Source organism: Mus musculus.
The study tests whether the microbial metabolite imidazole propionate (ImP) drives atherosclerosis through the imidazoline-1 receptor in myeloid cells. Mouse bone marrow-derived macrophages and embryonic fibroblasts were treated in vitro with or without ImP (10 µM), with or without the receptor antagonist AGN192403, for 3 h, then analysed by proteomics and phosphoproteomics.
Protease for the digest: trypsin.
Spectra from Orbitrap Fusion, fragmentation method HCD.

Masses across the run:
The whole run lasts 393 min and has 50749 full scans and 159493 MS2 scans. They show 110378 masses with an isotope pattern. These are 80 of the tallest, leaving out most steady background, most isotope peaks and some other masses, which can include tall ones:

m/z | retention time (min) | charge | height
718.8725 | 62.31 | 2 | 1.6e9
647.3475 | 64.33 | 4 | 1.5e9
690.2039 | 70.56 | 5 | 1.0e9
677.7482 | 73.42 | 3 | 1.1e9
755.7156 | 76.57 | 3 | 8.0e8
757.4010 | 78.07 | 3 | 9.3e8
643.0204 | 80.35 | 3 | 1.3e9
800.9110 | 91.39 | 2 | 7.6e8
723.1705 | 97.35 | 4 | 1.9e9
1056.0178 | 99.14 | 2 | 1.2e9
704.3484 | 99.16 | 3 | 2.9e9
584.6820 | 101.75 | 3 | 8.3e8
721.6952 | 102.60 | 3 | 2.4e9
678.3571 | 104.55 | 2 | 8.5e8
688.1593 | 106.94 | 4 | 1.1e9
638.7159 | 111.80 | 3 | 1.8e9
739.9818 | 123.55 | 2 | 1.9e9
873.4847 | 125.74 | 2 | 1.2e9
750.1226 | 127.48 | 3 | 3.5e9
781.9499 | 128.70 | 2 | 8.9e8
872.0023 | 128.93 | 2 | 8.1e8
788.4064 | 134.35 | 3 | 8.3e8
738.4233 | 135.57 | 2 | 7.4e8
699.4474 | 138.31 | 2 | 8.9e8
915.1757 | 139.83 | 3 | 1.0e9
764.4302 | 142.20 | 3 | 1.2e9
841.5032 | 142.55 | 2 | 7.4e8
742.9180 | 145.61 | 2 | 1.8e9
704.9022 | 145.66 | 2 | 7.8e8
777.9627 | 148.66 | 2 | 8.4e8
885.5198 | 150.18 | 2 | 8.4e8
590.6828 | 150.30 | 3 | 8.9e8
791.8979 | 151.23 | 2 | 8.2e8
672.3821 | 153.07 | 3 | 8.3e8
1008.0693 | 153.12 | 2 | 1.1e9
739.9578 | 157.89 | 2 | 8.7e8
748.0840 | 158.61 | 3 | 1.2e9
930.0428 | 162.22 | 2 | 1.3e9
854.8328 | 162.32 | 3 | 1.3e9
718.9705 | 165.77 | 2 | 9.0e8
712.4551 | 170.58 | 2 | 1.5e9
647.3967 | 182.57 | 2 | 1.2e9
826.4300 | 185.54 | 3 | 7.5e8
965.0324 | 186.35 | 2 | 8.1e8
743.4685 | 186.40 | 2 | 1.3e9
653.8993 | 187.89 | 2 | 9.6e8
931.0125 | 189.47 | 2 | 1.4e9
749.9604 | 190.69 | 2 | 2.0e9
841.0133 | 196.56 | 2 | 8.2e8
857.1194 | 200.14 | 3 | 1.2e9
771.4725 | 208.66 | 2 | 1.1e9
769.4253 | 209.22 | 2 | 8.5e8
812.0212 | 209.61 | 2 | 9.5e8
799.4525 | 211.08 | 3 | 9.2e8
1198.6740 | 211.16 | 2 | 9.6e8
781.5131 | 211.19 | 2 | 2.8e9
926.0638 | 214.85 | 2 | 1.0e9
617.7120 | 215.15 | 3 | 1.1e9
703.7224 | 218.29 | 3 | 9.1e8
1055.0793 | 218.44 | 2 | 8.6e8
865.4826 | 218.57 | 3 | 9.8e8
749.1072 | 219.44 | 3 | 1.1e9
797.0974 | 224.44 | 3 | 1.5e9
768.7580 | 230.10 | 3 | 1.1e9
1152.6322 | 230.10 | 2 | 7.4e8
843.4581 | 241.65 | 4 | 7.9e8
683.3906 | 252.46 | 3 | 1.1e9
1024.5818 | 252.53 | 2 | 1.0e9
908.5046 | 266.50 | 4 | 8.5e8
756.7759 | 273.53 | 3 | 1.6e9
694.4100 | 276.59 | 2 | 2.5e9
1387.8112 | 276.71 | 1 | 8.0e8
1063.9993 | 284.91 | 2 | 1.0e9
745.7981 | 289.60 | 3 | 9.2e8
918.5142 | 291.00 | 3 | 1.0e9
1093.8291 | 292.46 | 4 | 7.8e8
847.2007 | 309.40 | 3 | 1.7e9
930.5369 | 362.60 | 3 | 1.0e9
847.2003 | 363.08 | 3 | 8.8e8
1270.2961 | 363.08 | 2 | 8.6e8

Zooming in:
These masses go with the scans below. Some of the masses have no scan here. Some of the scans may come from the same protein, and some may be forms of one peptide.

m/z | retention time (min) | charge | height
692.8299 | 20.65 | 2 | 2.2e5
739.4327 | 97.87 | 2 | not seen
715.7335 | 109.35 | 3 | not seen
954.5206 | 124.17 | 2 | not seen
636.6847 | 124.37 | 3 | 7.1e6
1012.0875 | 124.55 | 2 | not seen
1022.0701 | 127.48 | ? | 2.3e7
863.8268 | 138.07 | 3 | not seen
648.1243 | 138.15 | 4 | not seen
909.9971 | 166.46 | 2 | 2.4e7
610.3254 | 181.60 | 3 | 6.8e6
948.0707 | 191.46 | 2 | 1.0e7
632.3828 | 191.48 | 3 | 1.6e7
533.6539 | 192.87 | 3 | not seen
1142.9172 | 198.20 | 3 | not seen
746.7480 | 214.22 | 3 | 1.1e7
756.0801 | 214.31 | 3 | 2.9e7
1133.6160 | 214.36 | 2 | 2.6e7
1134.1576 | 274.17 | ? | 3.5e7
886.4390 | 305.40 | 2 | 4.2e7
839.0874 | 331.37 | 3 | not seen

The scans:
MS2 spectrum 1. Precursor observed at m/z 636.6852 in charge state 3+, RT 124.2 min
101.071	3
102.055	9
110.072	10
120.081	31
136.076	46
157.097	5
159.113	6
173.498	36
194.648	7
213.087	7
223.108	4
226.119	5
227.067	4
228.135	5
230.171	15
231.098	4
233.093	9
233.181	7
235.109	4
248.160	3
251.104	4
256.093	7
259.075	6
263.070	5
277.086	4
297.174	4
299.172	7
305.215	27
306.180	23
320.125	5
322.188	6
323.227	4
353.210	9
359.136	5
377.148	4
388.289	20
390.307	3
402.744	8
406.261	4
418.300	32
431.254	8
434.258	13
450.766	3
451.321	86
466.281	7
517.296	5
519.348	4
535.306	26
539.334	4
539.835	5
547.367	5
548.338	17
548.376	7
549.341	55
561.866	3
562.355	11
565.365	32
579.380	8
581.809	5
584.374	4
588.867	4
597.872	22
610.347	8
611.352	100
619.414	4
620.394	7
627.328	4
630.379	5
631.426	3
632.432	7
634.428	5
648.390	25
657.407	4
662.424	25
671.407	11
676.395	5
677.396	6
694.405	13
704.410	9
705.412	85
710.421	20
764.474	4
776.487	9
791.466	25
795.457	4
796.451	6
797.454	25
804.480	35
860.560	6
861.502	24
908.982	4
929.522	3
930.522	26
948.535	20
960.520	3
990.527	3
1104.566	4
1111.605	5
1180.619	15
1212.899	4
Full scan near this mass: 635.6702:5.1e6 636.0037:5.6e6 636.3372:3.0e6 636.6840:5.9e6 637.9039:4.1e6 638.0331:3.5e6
Possible peptides:
#1 [TMTpro]-ETIGVGSYSVC[Carbamidomethyl]K[TMTpro] (confident, 99%)
From: Ribosomal protein S6 kinase alpha-1 (Rps6ka1, P18653)
Explained peaks: 102.055 immonium E | 136.076 immonium Y | 157.097 int GV | 223.108 int SY-28 | 233.093 int SY-18 | 251.104 int SY | 305.215 whole tag | 306.180 y2(2+) | 406.261 a1 | 434.258 b1 | 451.321 y1 | 517.296 b2-18 | 535.306 b2 | 611.352 y2 | 620.394 a3 | 630.379 b3-18 | 648.390 b3 | 705.412 b4 | 710.421 y3 | 776.487 a5 | 797.454 y4 | 804.480 b5 | 861.502 b6 | 930.522 b7-18 | 948.535 b7 | 960.520 y5 | 1104.566 y7 | 1111.605 b8 | 1180.619 b9-18
Apparently also in the isolation window: [TMTpro]-LMIEM[Oxidation]DGTENK[TMTpro] (3+, m/z 635.67): 549.341 b2 | 565.365 y2 | 662.424 b3 | 694.405 y3 | 791.466 b4 | 795.457 y4

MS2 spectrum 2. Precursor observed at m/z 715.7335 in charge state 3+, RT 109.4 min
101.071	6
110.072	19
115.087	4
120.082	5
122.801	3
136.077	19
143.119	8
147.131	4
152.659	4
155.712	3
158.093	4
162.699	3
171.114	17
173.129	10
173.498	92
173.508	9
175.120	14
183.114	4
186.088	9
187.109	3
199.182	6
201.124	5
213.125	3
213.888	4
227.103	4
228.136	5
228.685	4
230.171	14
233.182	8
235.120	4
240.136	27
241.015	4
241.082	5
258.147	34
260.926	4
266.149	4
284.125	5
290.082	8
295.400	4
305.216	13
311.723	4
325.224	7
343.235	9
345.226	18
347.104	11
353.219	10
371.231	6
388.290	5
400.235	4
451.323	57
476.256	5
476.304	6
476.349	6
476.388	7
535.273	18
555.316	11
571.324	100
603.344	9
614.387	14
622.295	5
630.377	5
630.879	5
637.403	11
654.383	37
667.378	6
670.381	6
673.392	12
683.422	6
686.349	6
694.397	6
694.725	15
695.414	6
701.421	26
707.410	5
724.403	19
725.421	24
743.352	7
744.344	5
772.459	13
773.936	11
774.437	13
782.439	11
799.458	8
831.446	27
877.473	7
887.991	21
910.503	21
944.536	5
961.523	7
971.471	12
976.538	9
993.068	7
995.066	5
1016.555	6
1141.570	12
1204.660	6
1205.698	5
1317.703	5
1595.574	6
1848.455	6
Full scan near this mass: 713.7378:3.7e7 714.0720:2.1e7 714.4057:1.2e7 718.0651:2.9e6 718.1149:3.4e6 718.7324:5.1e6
Possible peptides:
#1 IGSLIDVNQSK[TMTpro]DPEGLR (confident, 99%)
From: Protein mago nashi homolog 2 (Magohb, Q9CQL1) (or a close relative)
Explained peaks: 101.071 immonium Q | 143.119 a2 | 158.093 y1-17 | 171.114 b2 | 175.120 y1 | 240.136 b3-18 | 258.147 b3 | 284.125 int PEG | 305.216 whole tag | 343.235 a4 | 345.226 y3 | 353.219 b4-18 | 371.231 b4 | 571.324 y5 | 603.344 y8(2+) | 667.378 y9(2+) | 686.349 y6 | 724.403 y10(2+) | 773.936 y11(2+) | 774.437 int K[TMTpro]DPE | 831.446 y12(2+) | 887.991 y13(2+) | 944.536 y14(2+) | 1016.555 y16(2+) | 1205.698 y8

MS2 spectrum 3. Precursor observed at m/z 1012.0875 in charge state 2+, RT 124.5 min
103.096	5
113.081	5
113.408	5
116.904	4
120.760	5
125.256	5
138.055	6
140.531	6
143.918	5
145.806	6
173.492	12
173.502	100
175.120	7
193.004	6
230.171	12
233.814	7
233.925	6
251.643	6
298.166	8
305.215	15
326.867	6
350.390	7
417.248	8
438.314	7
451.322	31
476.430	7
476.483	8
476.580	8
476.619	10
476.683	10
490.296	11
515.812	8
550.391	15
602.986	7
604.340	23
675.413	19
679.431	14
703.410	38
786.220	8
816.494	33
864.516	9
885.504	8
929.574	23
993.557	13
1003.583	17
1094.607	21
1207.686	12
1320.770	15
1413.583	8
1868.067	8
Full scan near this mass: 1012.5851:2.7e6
Possible peptides:
#1 [TMTpro]-GQNVLLTENAEVK[TMTpro] (confident, 99%)
From: Traf2 and NCK-interacting protein kinase (Tnik, P83510) (or a close relative)
Explained peaks: 305.215 whole tag | 451.322 y1 | 490.296 b2 | 550.391 y2 | 604.340 b3 | 675.413 a4 | 679.431 y3 | 703.410 b4 | 816.494 b5 | 864.516 y5 | 929.574 b6 | 993.557 y6 | 1003.583 parent-17(2+) | 1094.607 y7 | 1207.686 y8 | 1320.770 y9

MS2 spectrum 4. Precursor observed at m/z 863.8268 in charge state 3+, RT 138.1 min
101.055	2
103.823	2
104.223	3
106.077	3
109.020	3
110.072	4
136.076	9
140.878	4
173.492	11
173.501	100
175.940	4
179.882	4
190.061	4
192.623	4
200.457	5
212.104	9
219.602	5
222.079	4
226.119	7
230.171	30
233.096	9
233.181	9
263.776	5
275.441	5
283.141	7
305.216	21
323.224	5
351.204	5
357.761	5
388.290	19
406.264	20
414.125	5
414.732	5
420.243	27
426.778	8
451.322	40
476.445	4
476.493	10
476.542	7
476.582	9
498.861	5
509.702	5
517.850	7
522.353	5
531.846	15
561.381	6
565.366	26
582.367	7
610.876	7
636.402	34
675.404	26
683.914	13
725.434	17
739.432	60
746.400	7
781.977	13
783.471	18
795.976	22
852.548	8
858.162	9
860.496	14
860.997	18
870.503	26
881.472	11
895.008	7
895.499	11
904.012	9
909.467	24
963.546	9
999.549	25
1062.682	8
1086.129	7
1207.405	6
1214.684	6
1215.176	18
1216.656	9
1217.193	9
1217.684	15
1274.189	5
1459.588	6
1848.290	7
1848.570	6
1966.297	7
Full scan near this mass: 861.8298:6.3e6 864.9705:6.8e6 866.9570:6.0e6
Possible peptides:
#1 [TMTpro]-DK[TMTpro]PITGEQIESFANK[TMTpro] (confident, 99%)
From: THO complex subunit 1 (Thoc1, Q8R3N6)
Explained peaks: 305.216 whole tag | 420.243 b1 | 426.778 b2(2+) | 451.322 y1 | 531.846 b4(2+) | 565.366 y2 | 582.367 b5(2+) | 610.876 b6(2+) | 636.402 y3 | 675.404 b7(2+) | 739.432 b8(2+) | 783.471 y4 | 795.976 b9(2+) | 852.548 b2 | 858.162 parent-17(3+) | 860.496 b10(2+) | 860.997 b10(2+) 13C | 870.503 y5 | 895.008 b11-18(2+) | 895.499 b11-17(2+) | 904.012 b11(2+) | 999.549 y6 | 1062.682 b4

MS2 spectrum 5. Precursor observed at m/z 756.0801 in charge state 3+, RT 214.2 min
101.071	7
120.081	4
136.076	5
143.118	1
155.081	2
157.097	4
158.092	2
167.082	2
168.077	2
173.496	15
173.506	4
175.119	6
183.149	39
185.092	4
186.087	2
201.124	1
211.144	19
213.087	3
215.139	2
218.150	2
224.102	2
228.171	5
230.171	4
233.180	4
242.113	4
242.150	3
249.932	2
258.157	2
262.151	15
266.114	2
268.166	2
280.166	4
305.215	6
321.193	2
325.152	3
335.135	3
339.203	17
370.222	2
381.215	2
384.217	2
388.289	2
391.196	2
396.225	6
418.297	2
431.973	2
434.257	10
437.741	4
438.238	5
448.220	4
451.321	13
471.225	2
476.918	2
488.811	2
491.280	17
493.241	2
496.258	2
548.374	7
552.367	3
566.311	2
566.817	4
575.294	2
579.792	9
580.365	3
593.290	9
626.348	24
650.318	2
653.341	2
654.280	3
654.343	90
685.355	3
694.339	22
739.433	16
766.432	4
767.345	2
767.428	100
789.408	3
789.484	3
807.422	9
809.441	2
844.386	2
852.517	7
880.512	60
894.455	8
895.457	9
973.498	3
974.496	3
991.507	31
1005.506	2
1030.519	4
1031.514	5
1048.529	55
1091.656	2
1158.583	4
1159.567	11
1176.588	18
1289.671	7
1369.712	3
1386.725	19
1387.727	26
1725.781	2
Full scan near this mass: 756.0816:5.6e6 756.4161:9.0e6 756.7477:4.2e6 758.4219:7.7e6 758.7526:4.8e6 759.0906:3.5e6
Possible peptides:
#1 [TMTpro]-EGYIIPLQGPSLTTTESR (confident, 99%)
From: Lysosomal alpha-glucosidase (Gaa, P70699)
Explained peaks: 101.071 immonium Q | 136.076 immonium Y | 155.081 int GP | 157.097 int PS-28 | 158.092 y1-17 | 167.082 int PS-18 | 175.119 y1 | 183.149 int IP-28 | 185.092 int PS | 186.087 int QG | 201.124 int SL | 211.144 int IP | 215.139 int LT | 224.102 int GPS-18 | 242.113 int GPS | 242.150 int LQ | 262.151 y2 | 305.215 whole tag | 339.203 int PLQ | 391.196 y3 | 396.225 int PLQG | 434.257 b1 | 491.280 b2 | 496.258 y9(2+) | 579.792 y11-18(2+) | 593.290 y5 | 626.348 a3 | 654.343 b3 | 685.355 y13-17(2+) | 694.339 y6 | 739.433 a4 | 767.428 b4 | 789.408 y7-18 | 807.422 y7 | 852.517 a5 | 880.512 b5 | 894.455 y8 | 895.457 y8 13C | 973.498 y9-18 | 974.496 y9-18 13C | 991.507 y9 | 1030.519 y10-18 | 1048.529 y10 | 1158.583 y11-18 | 1159.567 y11-17 | 1176.588 y11 | 1289.671 y12 | 1386.725 y13 | 1387.727 y13 13C

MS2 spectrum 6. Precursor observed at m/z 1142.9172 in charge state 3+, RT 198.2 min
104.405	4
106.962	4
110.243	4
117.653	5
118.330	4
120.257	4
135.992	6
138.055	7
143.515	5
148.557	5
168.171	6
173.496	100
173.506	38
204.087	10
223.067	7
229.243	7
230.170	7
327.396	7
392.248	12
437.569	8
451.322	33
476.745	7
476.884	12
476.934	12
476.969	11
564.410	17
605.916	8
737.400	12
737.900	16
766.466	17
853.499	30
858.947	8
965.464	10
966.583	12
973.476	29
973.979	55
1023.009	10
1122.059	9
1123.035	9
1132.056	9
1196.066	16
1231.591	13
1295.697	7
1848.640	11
Possible peptides:
#1 [TMTpro]-SPQRPFPMIDENNDVSEEALSSDIK[TMTpro] (fairly confident, 90%)
From: Isoform 2 of DNA repair protein SWI5 homolog (Swi5, Q8K3D3-2) (or a close relative)
Explained peaks: 392.248 b1 | 451.322 y1 | 564.410 y2 | 737.400 b10(2+) | 737.900 b10(2+) 13C | 766.466 y4 | 853.499 y5 | 858.947 b12(2+) | 966.583 y6 | 973.476 b14(2+) | 973.979 b14(2+) 13C | 1023.009 b15(2+) | 1295.697 y9

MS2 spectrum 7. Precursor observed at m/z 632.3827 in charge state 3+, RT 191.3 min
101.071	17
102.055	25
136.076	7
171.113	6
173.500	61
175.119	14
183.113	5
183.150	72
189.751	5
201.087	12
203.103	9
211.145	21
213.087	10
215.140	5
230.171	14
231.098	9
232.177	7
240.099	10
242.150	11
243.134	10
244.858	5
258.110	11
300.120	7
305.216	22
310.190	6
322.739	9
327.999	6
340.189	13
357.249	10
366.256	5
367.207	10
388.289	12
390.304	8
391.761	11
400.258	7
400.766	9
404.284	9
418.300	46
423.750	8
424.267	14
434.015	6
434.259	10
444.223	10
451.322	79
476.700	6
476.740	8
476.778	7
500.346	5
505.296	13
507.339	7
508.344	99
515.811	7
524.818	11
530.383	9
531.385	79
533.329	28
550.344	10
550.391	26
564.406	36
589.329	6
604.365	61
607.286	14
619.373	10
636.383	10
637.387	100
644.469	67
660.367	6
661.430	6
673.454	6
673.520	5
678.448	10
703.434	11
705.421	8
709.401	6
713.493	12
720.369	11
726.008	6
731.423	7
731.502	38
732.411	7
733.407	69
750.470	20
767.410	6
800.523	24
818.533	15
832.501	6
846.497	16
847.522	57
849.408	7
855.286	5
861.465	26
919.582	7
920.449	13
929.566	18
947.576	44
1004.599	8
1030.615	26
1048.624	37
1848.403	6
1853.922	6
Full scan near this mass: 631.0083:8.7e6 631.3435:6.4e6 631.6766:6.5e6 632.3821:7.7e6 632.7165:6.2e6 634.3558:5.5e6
Possible peptides:
#1 [TMTpro]-LLLSSETPIEGK[TMTpro] (confident, 99%)
From: Adipocyte plasma membrane-associated protein (Apmap, Q9D7N9)
Explained peaks: 102.055 immonium E | 183.150 int PI-28 | 203.103 int ET-28 | 211.145 int PI | 213.087 int ET-18 | 215.140 int IE-28 | 231.098 int ET | 243.134 int IE | 305.216 whole tag | 310.190 y3-18(2+) | 340.189 int PIE | 390.304 a1 | 418.300 b1 | 424.267 y5(2+) | 451.322 y1 | 508.344 y2 | 531.385 b2 | 619.373 y3-18 | 637.387 y3 | 644.469 b3 | 713.493 b4-18 | 731.502 b4 | 750.470 y4 | 800.523 b5-18 | 818.533 b5 | 847.522 y5 | 919.582 a6 | 929.566 b6-18 | 947.576 b6 | 1030.615 b7-18 | 1048.624 b7
Apparently also in the isolation window: [TMTpro]-EAVVQAEEAAAEITR (3+, m/z 631.01): 175.119 y1 | 505.296 b2 | 589.329 y5 | 604.365 b3 | 660.367 y6 | 703.434 b4

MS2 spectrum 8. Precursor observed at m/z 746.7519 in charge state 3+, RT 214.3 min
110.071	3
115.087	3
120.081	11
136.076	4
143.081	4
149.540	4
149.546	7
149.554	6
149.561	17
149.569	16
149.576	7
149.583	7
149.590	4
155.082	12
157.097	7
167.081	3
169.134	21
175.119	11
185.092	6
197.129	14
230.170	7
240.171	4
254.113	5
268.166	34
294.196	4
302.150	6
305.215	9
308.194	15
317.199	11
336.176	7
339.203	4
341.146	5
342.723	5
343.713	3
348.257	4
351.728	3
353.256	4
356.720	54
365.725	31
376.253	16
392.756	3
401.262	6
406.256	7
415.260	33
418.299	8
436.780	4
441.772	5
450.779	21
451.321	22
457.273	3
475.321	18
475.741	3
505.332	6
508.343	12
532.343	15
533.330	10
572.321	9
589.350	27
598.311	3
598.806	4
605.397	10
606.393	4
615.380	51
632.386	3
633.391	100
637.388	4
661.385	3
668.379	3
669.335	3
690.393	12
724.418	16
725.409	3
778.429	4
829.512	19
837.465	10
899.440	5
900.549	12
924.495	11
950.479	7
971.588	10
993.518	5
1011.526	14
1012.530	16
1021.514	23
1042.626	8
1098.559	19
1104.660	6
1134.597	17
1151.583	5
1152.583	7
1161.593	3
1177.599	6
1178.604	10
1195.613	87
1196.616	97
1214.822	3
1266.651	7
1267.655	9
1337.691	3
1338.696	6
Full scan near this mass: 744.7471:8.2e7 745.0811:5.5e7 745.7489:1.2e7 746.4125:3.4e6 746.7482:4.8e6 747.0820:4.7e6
Possible peptides:
#1 [TMTpro]-AVGTPVAAAPSSSFTPGFLR selected as M+1 (fairly confident, 90%)
From: mRNA decay activator protein ZFP36L2 (Zfp36l2, P23949)
Explained peaks: 120.081 immonium F | 175.119 y1 | 268.166 int PVA | 302.150 int PGF | 305.215 whole tag | 339.203 int PVAA | 348.257 a1 | 376.253 b1 | 475.321 b2 | 532.343 b3 | 572.321 y5-17 | 589.350 y5 | 598.311 y11(2+) | 605.397 a4 | 615.380 b4-18 | 633.391 b4 | 690.393 y6 | 829.512 b6 | 837.465 y7 | 900.549 b7 | 924.495 y8 | 971.588 b8 | 993.518 y9-18 | 1011.526 y9 | 1012.530 y9 13C | 1042.626 b9 | 1098.559 y10 | 1177.599 y11-18 | 1178.604 y11-18 13C | 1195.613 y11 | 1196.616 y11 13C | 1266.651 y12 | 1267.655 y12 13C | 1337.691 y13 | 1338.696 y13 13C

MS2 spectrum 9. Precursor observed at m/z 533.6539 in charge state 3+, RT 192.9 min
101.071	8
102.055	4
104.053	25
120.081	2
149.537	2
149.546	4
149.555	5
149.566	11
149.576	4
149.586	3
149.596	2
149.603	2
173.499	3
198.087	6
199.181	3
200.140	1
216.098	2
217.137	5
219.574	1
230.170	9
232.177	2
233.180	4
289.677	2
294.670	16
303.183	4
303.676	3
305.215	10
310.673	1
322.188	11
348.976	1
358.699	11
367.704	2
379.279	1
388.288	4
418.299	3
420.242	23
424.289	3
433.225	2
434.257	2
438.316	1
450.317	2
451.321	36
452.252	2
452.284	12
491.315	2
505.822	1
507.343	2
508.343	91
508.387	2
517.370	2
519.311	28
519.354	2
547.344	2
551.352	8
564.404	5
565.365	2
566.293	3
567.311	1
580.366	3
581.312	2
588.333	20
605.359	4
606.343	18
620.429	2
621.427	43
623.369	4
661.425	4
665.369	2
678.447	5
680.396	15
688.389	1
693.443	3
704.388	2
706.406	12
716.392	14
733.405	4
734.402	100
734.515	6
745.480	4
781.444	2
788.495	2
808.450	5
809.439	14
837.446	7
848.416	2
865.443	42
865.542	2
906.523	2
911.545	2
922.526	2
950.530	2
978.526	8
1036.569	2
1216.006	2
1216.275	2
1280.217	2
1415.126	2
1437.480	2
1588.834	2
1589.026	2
Possible peptides:
#1 [TMTpro]-DVSQMLLGK[TMTpro] (confident, 99%)
From: Isoform 2 of DNA repair protein SWI5 homolog (Swi5, Q8K3D3-2) (or a close relative)
Explained peaks: 101.071 immonium Q | 104.053 immonium M | 198.087 int SQ-18 | 216.098 int SQ | 305.215 whole tag | 420.242 b1 | 451.321 y1 | 491.315 a2 | 508.343 y2 | 519.311 b2 | 588.333 b3-18 | 606.343 b3 | 621.427 y3 | 706.406 a4 | 716.392 b4-18 | 734.402 b4 | 734.515 y4 | 837.446 a5 | 848.416 b5-17 | 865.443 b5 | 950.530 a6 | 978.526 b6

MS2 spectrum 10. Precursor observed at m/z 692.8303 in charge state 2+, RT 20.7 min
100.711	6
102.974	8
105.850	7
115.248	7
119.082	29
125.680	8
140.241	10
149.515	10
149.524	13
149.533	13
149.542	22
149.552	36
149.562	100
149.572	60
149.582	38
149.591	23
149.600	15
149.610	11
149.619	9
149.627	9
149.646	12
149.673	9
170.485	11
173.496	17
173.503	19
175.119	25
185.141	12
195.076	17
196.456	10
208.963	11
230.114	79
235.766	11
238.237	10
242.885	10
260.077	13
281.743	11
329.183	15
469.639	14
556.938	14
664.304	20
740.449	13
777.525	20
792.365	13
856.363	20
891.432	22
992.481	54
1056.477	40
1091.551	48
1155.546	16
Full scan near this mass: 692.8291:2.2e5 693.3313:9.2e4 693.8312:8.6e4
Possible peptides: none found

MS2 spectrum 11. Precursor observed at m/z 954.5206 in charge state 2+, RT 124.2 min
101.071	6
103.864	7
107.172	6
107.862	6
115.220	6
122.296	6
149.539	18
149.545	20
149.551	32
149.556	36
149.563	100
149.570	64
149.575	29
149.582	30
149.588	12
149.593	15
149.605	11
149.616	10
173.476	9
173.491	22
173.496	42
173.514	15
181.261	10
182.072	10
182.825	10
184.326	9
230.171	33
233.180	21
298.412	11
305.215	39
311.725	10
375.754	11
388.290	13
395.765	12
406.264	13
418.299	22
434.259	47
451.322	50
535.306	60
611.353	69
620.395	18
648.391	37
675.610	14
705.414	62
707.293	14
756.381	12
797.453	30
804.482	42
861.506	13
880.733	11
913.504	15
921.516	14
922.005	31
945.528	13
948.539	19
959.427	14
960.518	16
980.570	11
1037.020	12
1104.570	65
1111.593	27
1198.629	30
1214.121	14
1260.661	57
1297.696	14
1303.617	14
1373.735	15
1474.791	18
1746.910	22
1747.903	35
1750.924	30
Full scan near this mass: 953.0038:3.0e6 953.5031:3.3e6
Same neutral mass as scan 1, in a different charge state and at about the same time. Recurring here: that scan's b6, b7, b8, y1, y2, y4, y5 and y7.
Possible peptides:
#1 [TMTpro]-ETIGVGSYSVC[Carbamidomethyl]K[TMTpro] (confident, 99%)
From: Ribosomal protein S6 kinase alpha-1 (Rps6ka1, P18653)
Explained peaks: 305.215 whole tag | 406.264 a1 | 434.259 b1 | 451.322 y1 | 535.306 b2 | 611.353 y2 | 620.395 a3 | 648.391 b3 | 705.414 b4 | 797.453 y4 | 804.482 b5 | 861.506 b6 | 945.528 parent-18(2+) | 948.539 b7 | 960.518 y5 | 1104.570 y7 | 1111.593 b8 | 1198.629 b9 | 1260.661 y9 | 1297.696 b10 | 1373.735 y10 | 1474.791 y11

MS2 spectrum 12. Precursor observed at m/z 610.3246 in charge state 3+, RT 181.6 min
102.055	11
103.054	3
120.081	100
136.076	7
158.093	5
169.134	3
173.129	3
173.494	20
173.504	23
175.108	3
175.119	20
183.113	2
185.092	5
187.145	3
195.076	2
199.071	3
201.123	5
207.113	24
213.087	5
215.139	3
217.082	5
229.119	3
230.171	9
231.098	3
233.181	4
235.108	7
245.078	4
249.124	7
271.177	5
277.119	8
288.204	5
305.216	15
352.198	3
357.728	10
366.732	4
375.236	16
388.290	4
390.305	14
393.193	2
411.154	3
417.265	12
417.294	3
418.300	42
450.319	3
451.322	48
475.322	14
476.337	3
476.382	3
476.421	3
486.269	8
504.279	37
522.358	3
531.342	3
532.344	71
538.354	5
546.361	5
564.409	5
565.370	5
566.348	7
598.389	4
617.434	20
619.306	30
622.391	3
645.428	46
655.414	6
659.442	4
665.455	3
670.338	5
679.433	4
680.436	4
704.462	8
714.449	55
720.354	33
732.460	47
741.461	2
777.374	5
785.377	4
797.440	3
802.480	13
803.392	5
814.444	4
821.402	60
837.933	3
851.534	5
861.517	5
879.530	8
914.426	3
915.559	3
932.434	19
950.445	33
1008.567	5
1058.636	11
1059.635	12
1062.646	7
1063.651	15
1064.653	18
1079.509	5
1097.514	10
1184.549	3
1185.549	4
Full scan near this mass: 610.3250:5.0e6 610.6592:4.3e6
Possible peptides:
#1 [TMTpro]-IGGLSFETTDESLR (confident, 99%)
From: Heterogeneous nuclear ribonucleoprotein A1 (Hnrnpa1, P49312)
Explained peaks: 102.055 immonium E | 120.081 immonium F | 158.093 y1-17 | 173.129 int LS-28 | 175.119 y1 | 183.113 int LS-18 | 199.071 int TD-18 | 201.123 int LS | 207.113 int SF-28 | 213.087 int ET-18 | 217.082 int TD | 231.098 int ET | 235.108 int SF | 245.078 int DE | 249.124 int FE-28 | 271.177 y2-17 | 277.119 int FE | 288.204 y2 | 305.216 whole tag | 375.236 y3 | 390.305 a1 | 418.300 b1 | 475.322 b2 | 486.269 y4-18 | 504.279 y4 | 532.344 b3 | 617.434 a4 | 619.306 y5 | 645.428 b4 | 704.462 a5 | 714.449 b5-18 | 720.354 y6 | 732.460 b5 | 803.392 y7-18 | 821.402 y7 | 851.534 a6 | 861.517 b6-18 | 879.530 b6 | 932.434 y8-18 | 950.445 y8 | 1008.567 b7 | 1079.509 y9-18 | 1097.514 y9 | 1184.549 y10 | 1185.549 y10 13C

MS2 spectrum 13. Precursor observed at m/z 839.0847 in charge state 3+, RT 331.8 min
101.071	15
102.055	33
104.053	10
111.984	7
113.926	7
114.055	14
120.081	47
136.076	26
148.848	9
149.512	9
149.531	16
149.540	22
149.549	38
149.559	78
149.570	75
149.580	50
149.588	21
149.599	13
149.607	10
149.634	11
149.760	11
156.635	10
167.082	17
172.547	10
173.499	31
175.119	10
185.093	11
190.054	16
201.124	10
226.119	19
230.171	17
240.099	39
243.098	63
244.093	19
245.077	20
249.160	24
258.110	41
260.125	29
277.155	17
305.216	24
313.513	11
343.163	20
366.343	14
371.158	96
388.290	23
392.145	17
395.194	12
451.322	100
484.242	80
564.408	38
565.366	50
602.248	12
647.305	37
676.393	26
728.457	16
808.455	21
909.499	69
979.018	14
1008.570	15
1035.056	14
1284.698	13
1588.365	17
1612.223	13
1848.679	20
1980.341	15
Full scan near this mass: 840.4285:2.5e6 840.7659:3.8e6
Possible peptides:
#1 [Acetyl]-AEQLYLENIDEFVTDQNK[TMTpro] (fairly confident, 90%)
From: DNA polymerase delta subunit 3 (Pold3, Q9EQ28)
Explained peaks: 101.071 immonium Q | 102.055 immonium E | 114.055 b1 | 120.081 immonium F | 136.076 immonium Y | 243.098 b2 | 305.216 whole tag | 343.163 a3 | 371.158 b3 | 392.145 int DEF | 451.322 y1 | 484.242 b4 | 565.366 y2 | 647.305 b5 | 676.393 y3-17 | 808.455 y4 | 909.499 y5 | 1008.570 y6

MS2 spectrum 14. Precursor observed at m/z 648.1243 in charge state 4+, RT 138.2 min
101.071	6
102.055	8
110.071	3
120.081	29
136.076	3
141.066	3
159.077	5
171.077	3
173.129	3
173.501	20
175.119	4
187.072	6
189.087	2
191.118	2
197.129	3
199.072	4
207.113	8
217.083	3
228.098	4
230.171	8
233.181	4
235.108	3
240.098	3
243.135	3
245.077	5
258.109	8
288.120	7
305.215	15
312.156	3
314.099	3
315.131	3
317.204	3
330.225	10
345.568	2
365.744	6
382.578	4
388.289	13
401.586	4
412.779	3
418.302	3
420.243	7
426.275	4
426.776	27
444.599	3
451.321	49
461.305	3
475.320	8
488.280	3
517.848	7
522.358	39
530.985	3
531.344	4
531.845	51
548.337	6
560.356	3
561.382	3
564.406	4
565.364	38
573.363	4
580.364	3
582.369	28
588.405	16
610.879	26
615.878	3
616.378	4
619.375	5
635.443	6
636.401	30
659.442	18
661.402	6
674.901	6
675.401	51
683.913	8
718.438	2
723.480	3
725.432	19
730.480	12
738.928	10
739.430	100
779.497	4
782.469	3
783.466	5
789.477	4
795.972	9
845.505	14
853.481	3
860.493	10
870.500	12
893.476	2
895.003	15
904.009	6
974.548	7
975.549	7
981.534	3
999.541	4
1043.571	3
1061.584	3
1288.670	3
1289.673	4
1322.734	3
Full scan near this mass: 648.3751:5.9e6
The same neutral mass as scan 4, in a different charge state and at about the same time. Recurring here: that scan's b10(2+), b11(2+), y1, y2, y3, y4, y5 and y6.
Possible peptides:
#1 [TMTpro]-DK[TMTpro]PITGEQIESFANK[TMTpro] (confident, 99%)
From: THO complex subunit 1 (Thoc1, Q8R3N6)
Explained peaks: 101.071 immonium Q | 102.055 immonium E | 120.081 immonium F | 141.066 int TG-18 | 159.077 int TG | 187.072 int GE | 189.087 int ES-28 | 199.072 int ES-18 | 207.113 int SF-28 | 217.083 int ES | 235.108 int SF | 240.098 int EQ-18 | 243.135 int IE | 258.109 int EQ | 288.120 int TGE | 305.215 whole tag | 315.131 int GEQ | 420.243 b1 | 426.776 b2(2+) | 451.321 y1 | 531.845 b4(2+) | 548.337 y2-17 | 565.364 y2 | 573.363 b5-18(2+) | 582.369 b5(2+) | 610.879 b6(2+) | 619.375 y3-17 | 636.401 y3 | 675.401 b7(2+) | 739.430 b8(2+) | 783.466 y4 | 795.972 b9(2+) | 853.481 y5-17 | 860.493 b10(2+) | 870.500 y5 | 895.003 b11-18(2+) | 904.009 b11(2+) | 981.534 y6-18 | 999.541 y6

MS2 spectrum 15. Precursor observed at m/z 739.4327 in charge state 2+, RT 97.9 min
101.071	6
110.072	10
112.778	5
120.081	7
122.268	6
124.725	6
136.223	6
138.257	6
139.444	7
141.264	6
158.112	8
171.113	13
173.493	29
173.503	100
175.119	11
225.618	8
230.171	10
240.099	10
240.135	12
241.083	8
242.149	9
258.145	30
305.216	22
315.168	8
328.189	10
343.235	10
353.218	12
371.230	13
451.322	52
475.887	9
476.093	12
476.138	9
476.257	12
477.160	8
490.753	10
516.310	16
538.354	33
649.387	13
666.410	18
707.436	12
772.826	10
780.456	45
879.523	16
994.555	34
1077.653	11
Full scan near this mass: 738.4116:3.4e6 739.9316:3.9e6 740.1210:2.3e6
Compared with scan 2, this peptide measures about 667.33 Da lighter. Recurring here: that scan's b2, b3 and b4.
Possible peptides:
#1 IGSLIDVNQSK[TMTpro] (confident, 99%)
From: Protein mago nashi homolog 2 (Magohb, Q9CQL1) (or a close relative)
Explained peaks: 101.071 immonium Q | 171.113 b2 | 240.135 b3-18 | 258.145 b3 | 305.216 whole tag | 328.189 int IDV | 343.235 a4 | 353.218 b4-18 | 371.230 b4 | 451.322 y1 | 538.354 y2 | 649.387 y3-17 | 666.410 y3 | 780.456 y4 | 879.523 y5 | 994.555 y6

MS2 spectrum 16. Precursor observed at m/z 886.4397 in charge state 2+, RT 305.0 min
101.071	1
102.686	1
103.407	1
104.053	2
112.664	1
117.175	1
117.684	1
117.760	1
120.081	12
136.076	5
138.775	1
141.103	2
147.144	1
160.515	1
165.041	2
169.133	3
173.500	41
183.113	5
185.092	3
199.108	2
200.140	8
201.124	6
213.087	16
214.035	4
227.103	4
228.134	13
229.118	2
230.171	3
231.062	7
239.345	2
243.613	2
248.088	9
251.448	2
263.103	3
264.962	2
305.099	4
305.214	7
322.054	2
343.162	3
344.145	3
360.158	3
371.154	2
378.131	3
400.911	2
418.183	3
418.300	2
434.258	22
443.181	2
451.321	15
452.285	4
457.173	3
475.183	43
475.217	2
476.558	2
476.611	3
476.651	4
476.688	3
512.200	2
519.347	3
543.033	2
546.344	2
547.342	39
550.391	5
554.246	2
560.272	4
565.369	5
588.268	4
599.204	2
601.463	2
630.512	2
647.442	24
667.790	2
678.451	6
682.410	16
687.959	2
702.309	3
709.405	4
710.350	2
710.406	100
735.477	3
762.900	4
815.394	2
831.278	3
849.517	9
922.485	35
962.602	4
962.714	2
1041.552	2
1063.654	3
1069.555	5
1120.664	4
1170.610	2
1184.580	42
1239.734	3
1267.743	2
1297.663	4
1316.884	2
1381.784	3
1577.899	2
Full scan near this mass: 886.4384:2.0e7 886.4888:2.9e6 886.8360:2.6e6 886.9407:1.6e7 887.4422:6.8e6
Possible peptides:
#1 [TMTpro]-ELYPDFDLNLND (confident, 99%)
From: Isoform 2 of DNA repair protein SWI5 homolog (Swi5, Q8K3D3-2) (or a close relative)
Explained peaks: 120.081 immonium F | 136.076 immonium Y | 185.092 int PD-28 | 200.140 int LN-28 | 201.124 int DL-28 | 213.087 int PD | 228.134 int LN | 229.118 int DL | 231.062 y2-17 | 248.088 y2 | 263.103 int DF | 305.214 whole tag | 343.162 y3-18 | 344.145 y3-17 | 360.158 int PDF | 378.131 int DFD | 434.258 b1 | 475.183 int PDFD | 475.217 y4 | 519.347 a2 | 547.342 b2 | 588.268 int PDFDL | 682.410 a3 | 702.309 int PDFDLN | 710.406 b3 | 922.485 b5 | 1069.555 b6 | 1184.580 b7 | 1297.663 b8

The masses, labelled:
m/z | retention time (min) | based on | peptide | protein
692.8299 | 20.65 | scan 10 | not assigned | -
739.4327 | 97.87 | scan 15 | IGSLIDVNQSK[TMTpro] | Magohb (or a close relative)
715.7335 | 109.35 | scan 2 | IGSLIDVNQSK[TMTpro]DPEGLR | Magohb (or a close relative)
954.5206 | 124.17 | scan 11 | [TMTpro]-ETIGVGSYSVC[Carbamidomethyl]K[TMTpro] | Rps6ka1
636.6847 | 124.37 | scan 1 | [TMTpro]-ETIGVGSYSVC[Carbamidomethyl]K[TMTpro] | Rps6ka1
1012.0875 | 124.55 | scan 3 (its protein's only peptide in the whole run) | [TMTpro]-GQNVLLTENAEVK[TMTpro] | Tnik (or a close relative) (rests on one peptide)
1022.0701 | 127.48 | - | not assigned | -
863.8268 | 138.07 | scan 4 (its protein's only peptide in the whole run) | [TMTpro]-DK[TMTpro]PITGEQIESFANK[TMTpro] | Thoc1 (rests on one peptide)
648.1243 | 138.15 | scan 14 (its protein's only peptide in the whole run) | [TMTpro]-DK[TMTpro]PITGEQIESFANK[TMTpro] | Thoc1 (rests on one peptide)
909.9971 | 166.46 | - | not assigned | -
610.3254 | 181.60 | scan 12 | [TMTpro]-IGGLSFETTDESLR | Hnrnpa1
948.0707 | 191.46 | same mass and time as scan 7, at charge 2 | [TMTpro]-LLLSSETPIEGK[TMTpro] | Apmap
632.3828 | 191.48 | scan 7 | [TMTpro]-LLLSSETPIEGK[TMTpro] | Apmap
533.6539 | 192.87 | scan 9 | [TMTpro]-DVSQMLLGK[TMTpro] | Swi5 (or a close relative)
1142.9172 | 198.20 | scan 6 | [TMTpro]-SPQRPFPMIDENNDVSEEALSSDIK[TMTpro] | Swi5 (or a close relative)
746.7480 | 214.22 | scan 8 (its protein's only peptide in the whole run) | [TMTpro]-AVGTPVAAAPSSSFTPGFLR selected as M+1 | Zfp36l2 (rests on one peptide)
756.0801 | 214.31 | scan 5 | [TMTpro]-EGYIIPLQGPSLTTTESR | Gaa
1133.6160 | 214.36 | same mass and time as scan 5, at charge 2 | [TMTpro]-EGYIIPLQGPSLTTTESR | Gaa
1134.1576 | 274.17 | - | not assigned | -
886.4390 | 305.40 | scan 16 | [TMTpro]-ELYPDFDLNLND | Swi5 (or a close relative)
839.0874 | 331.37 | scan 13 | [Acetyl]-AEQLYLENIDEFVTDQNK[TMTpro] | Pold3

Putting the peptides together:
- Scans 2 and 15: 2 peptides of Protein mago nashi homolog 2 (Magohb, Q9CQL1). These scans cover residues 104-120 of its 146 residues. Each could also come from a close relative.
- Scans 6, 9 and 16: 3 peptides of Isoform 2 of DNA repair protein SWI5 homolog (Swi5, Q8K3D3-2). These scans cover residues 26-50, 91-99 and 110-121 of its 121 residues. Each could also come from a close relative.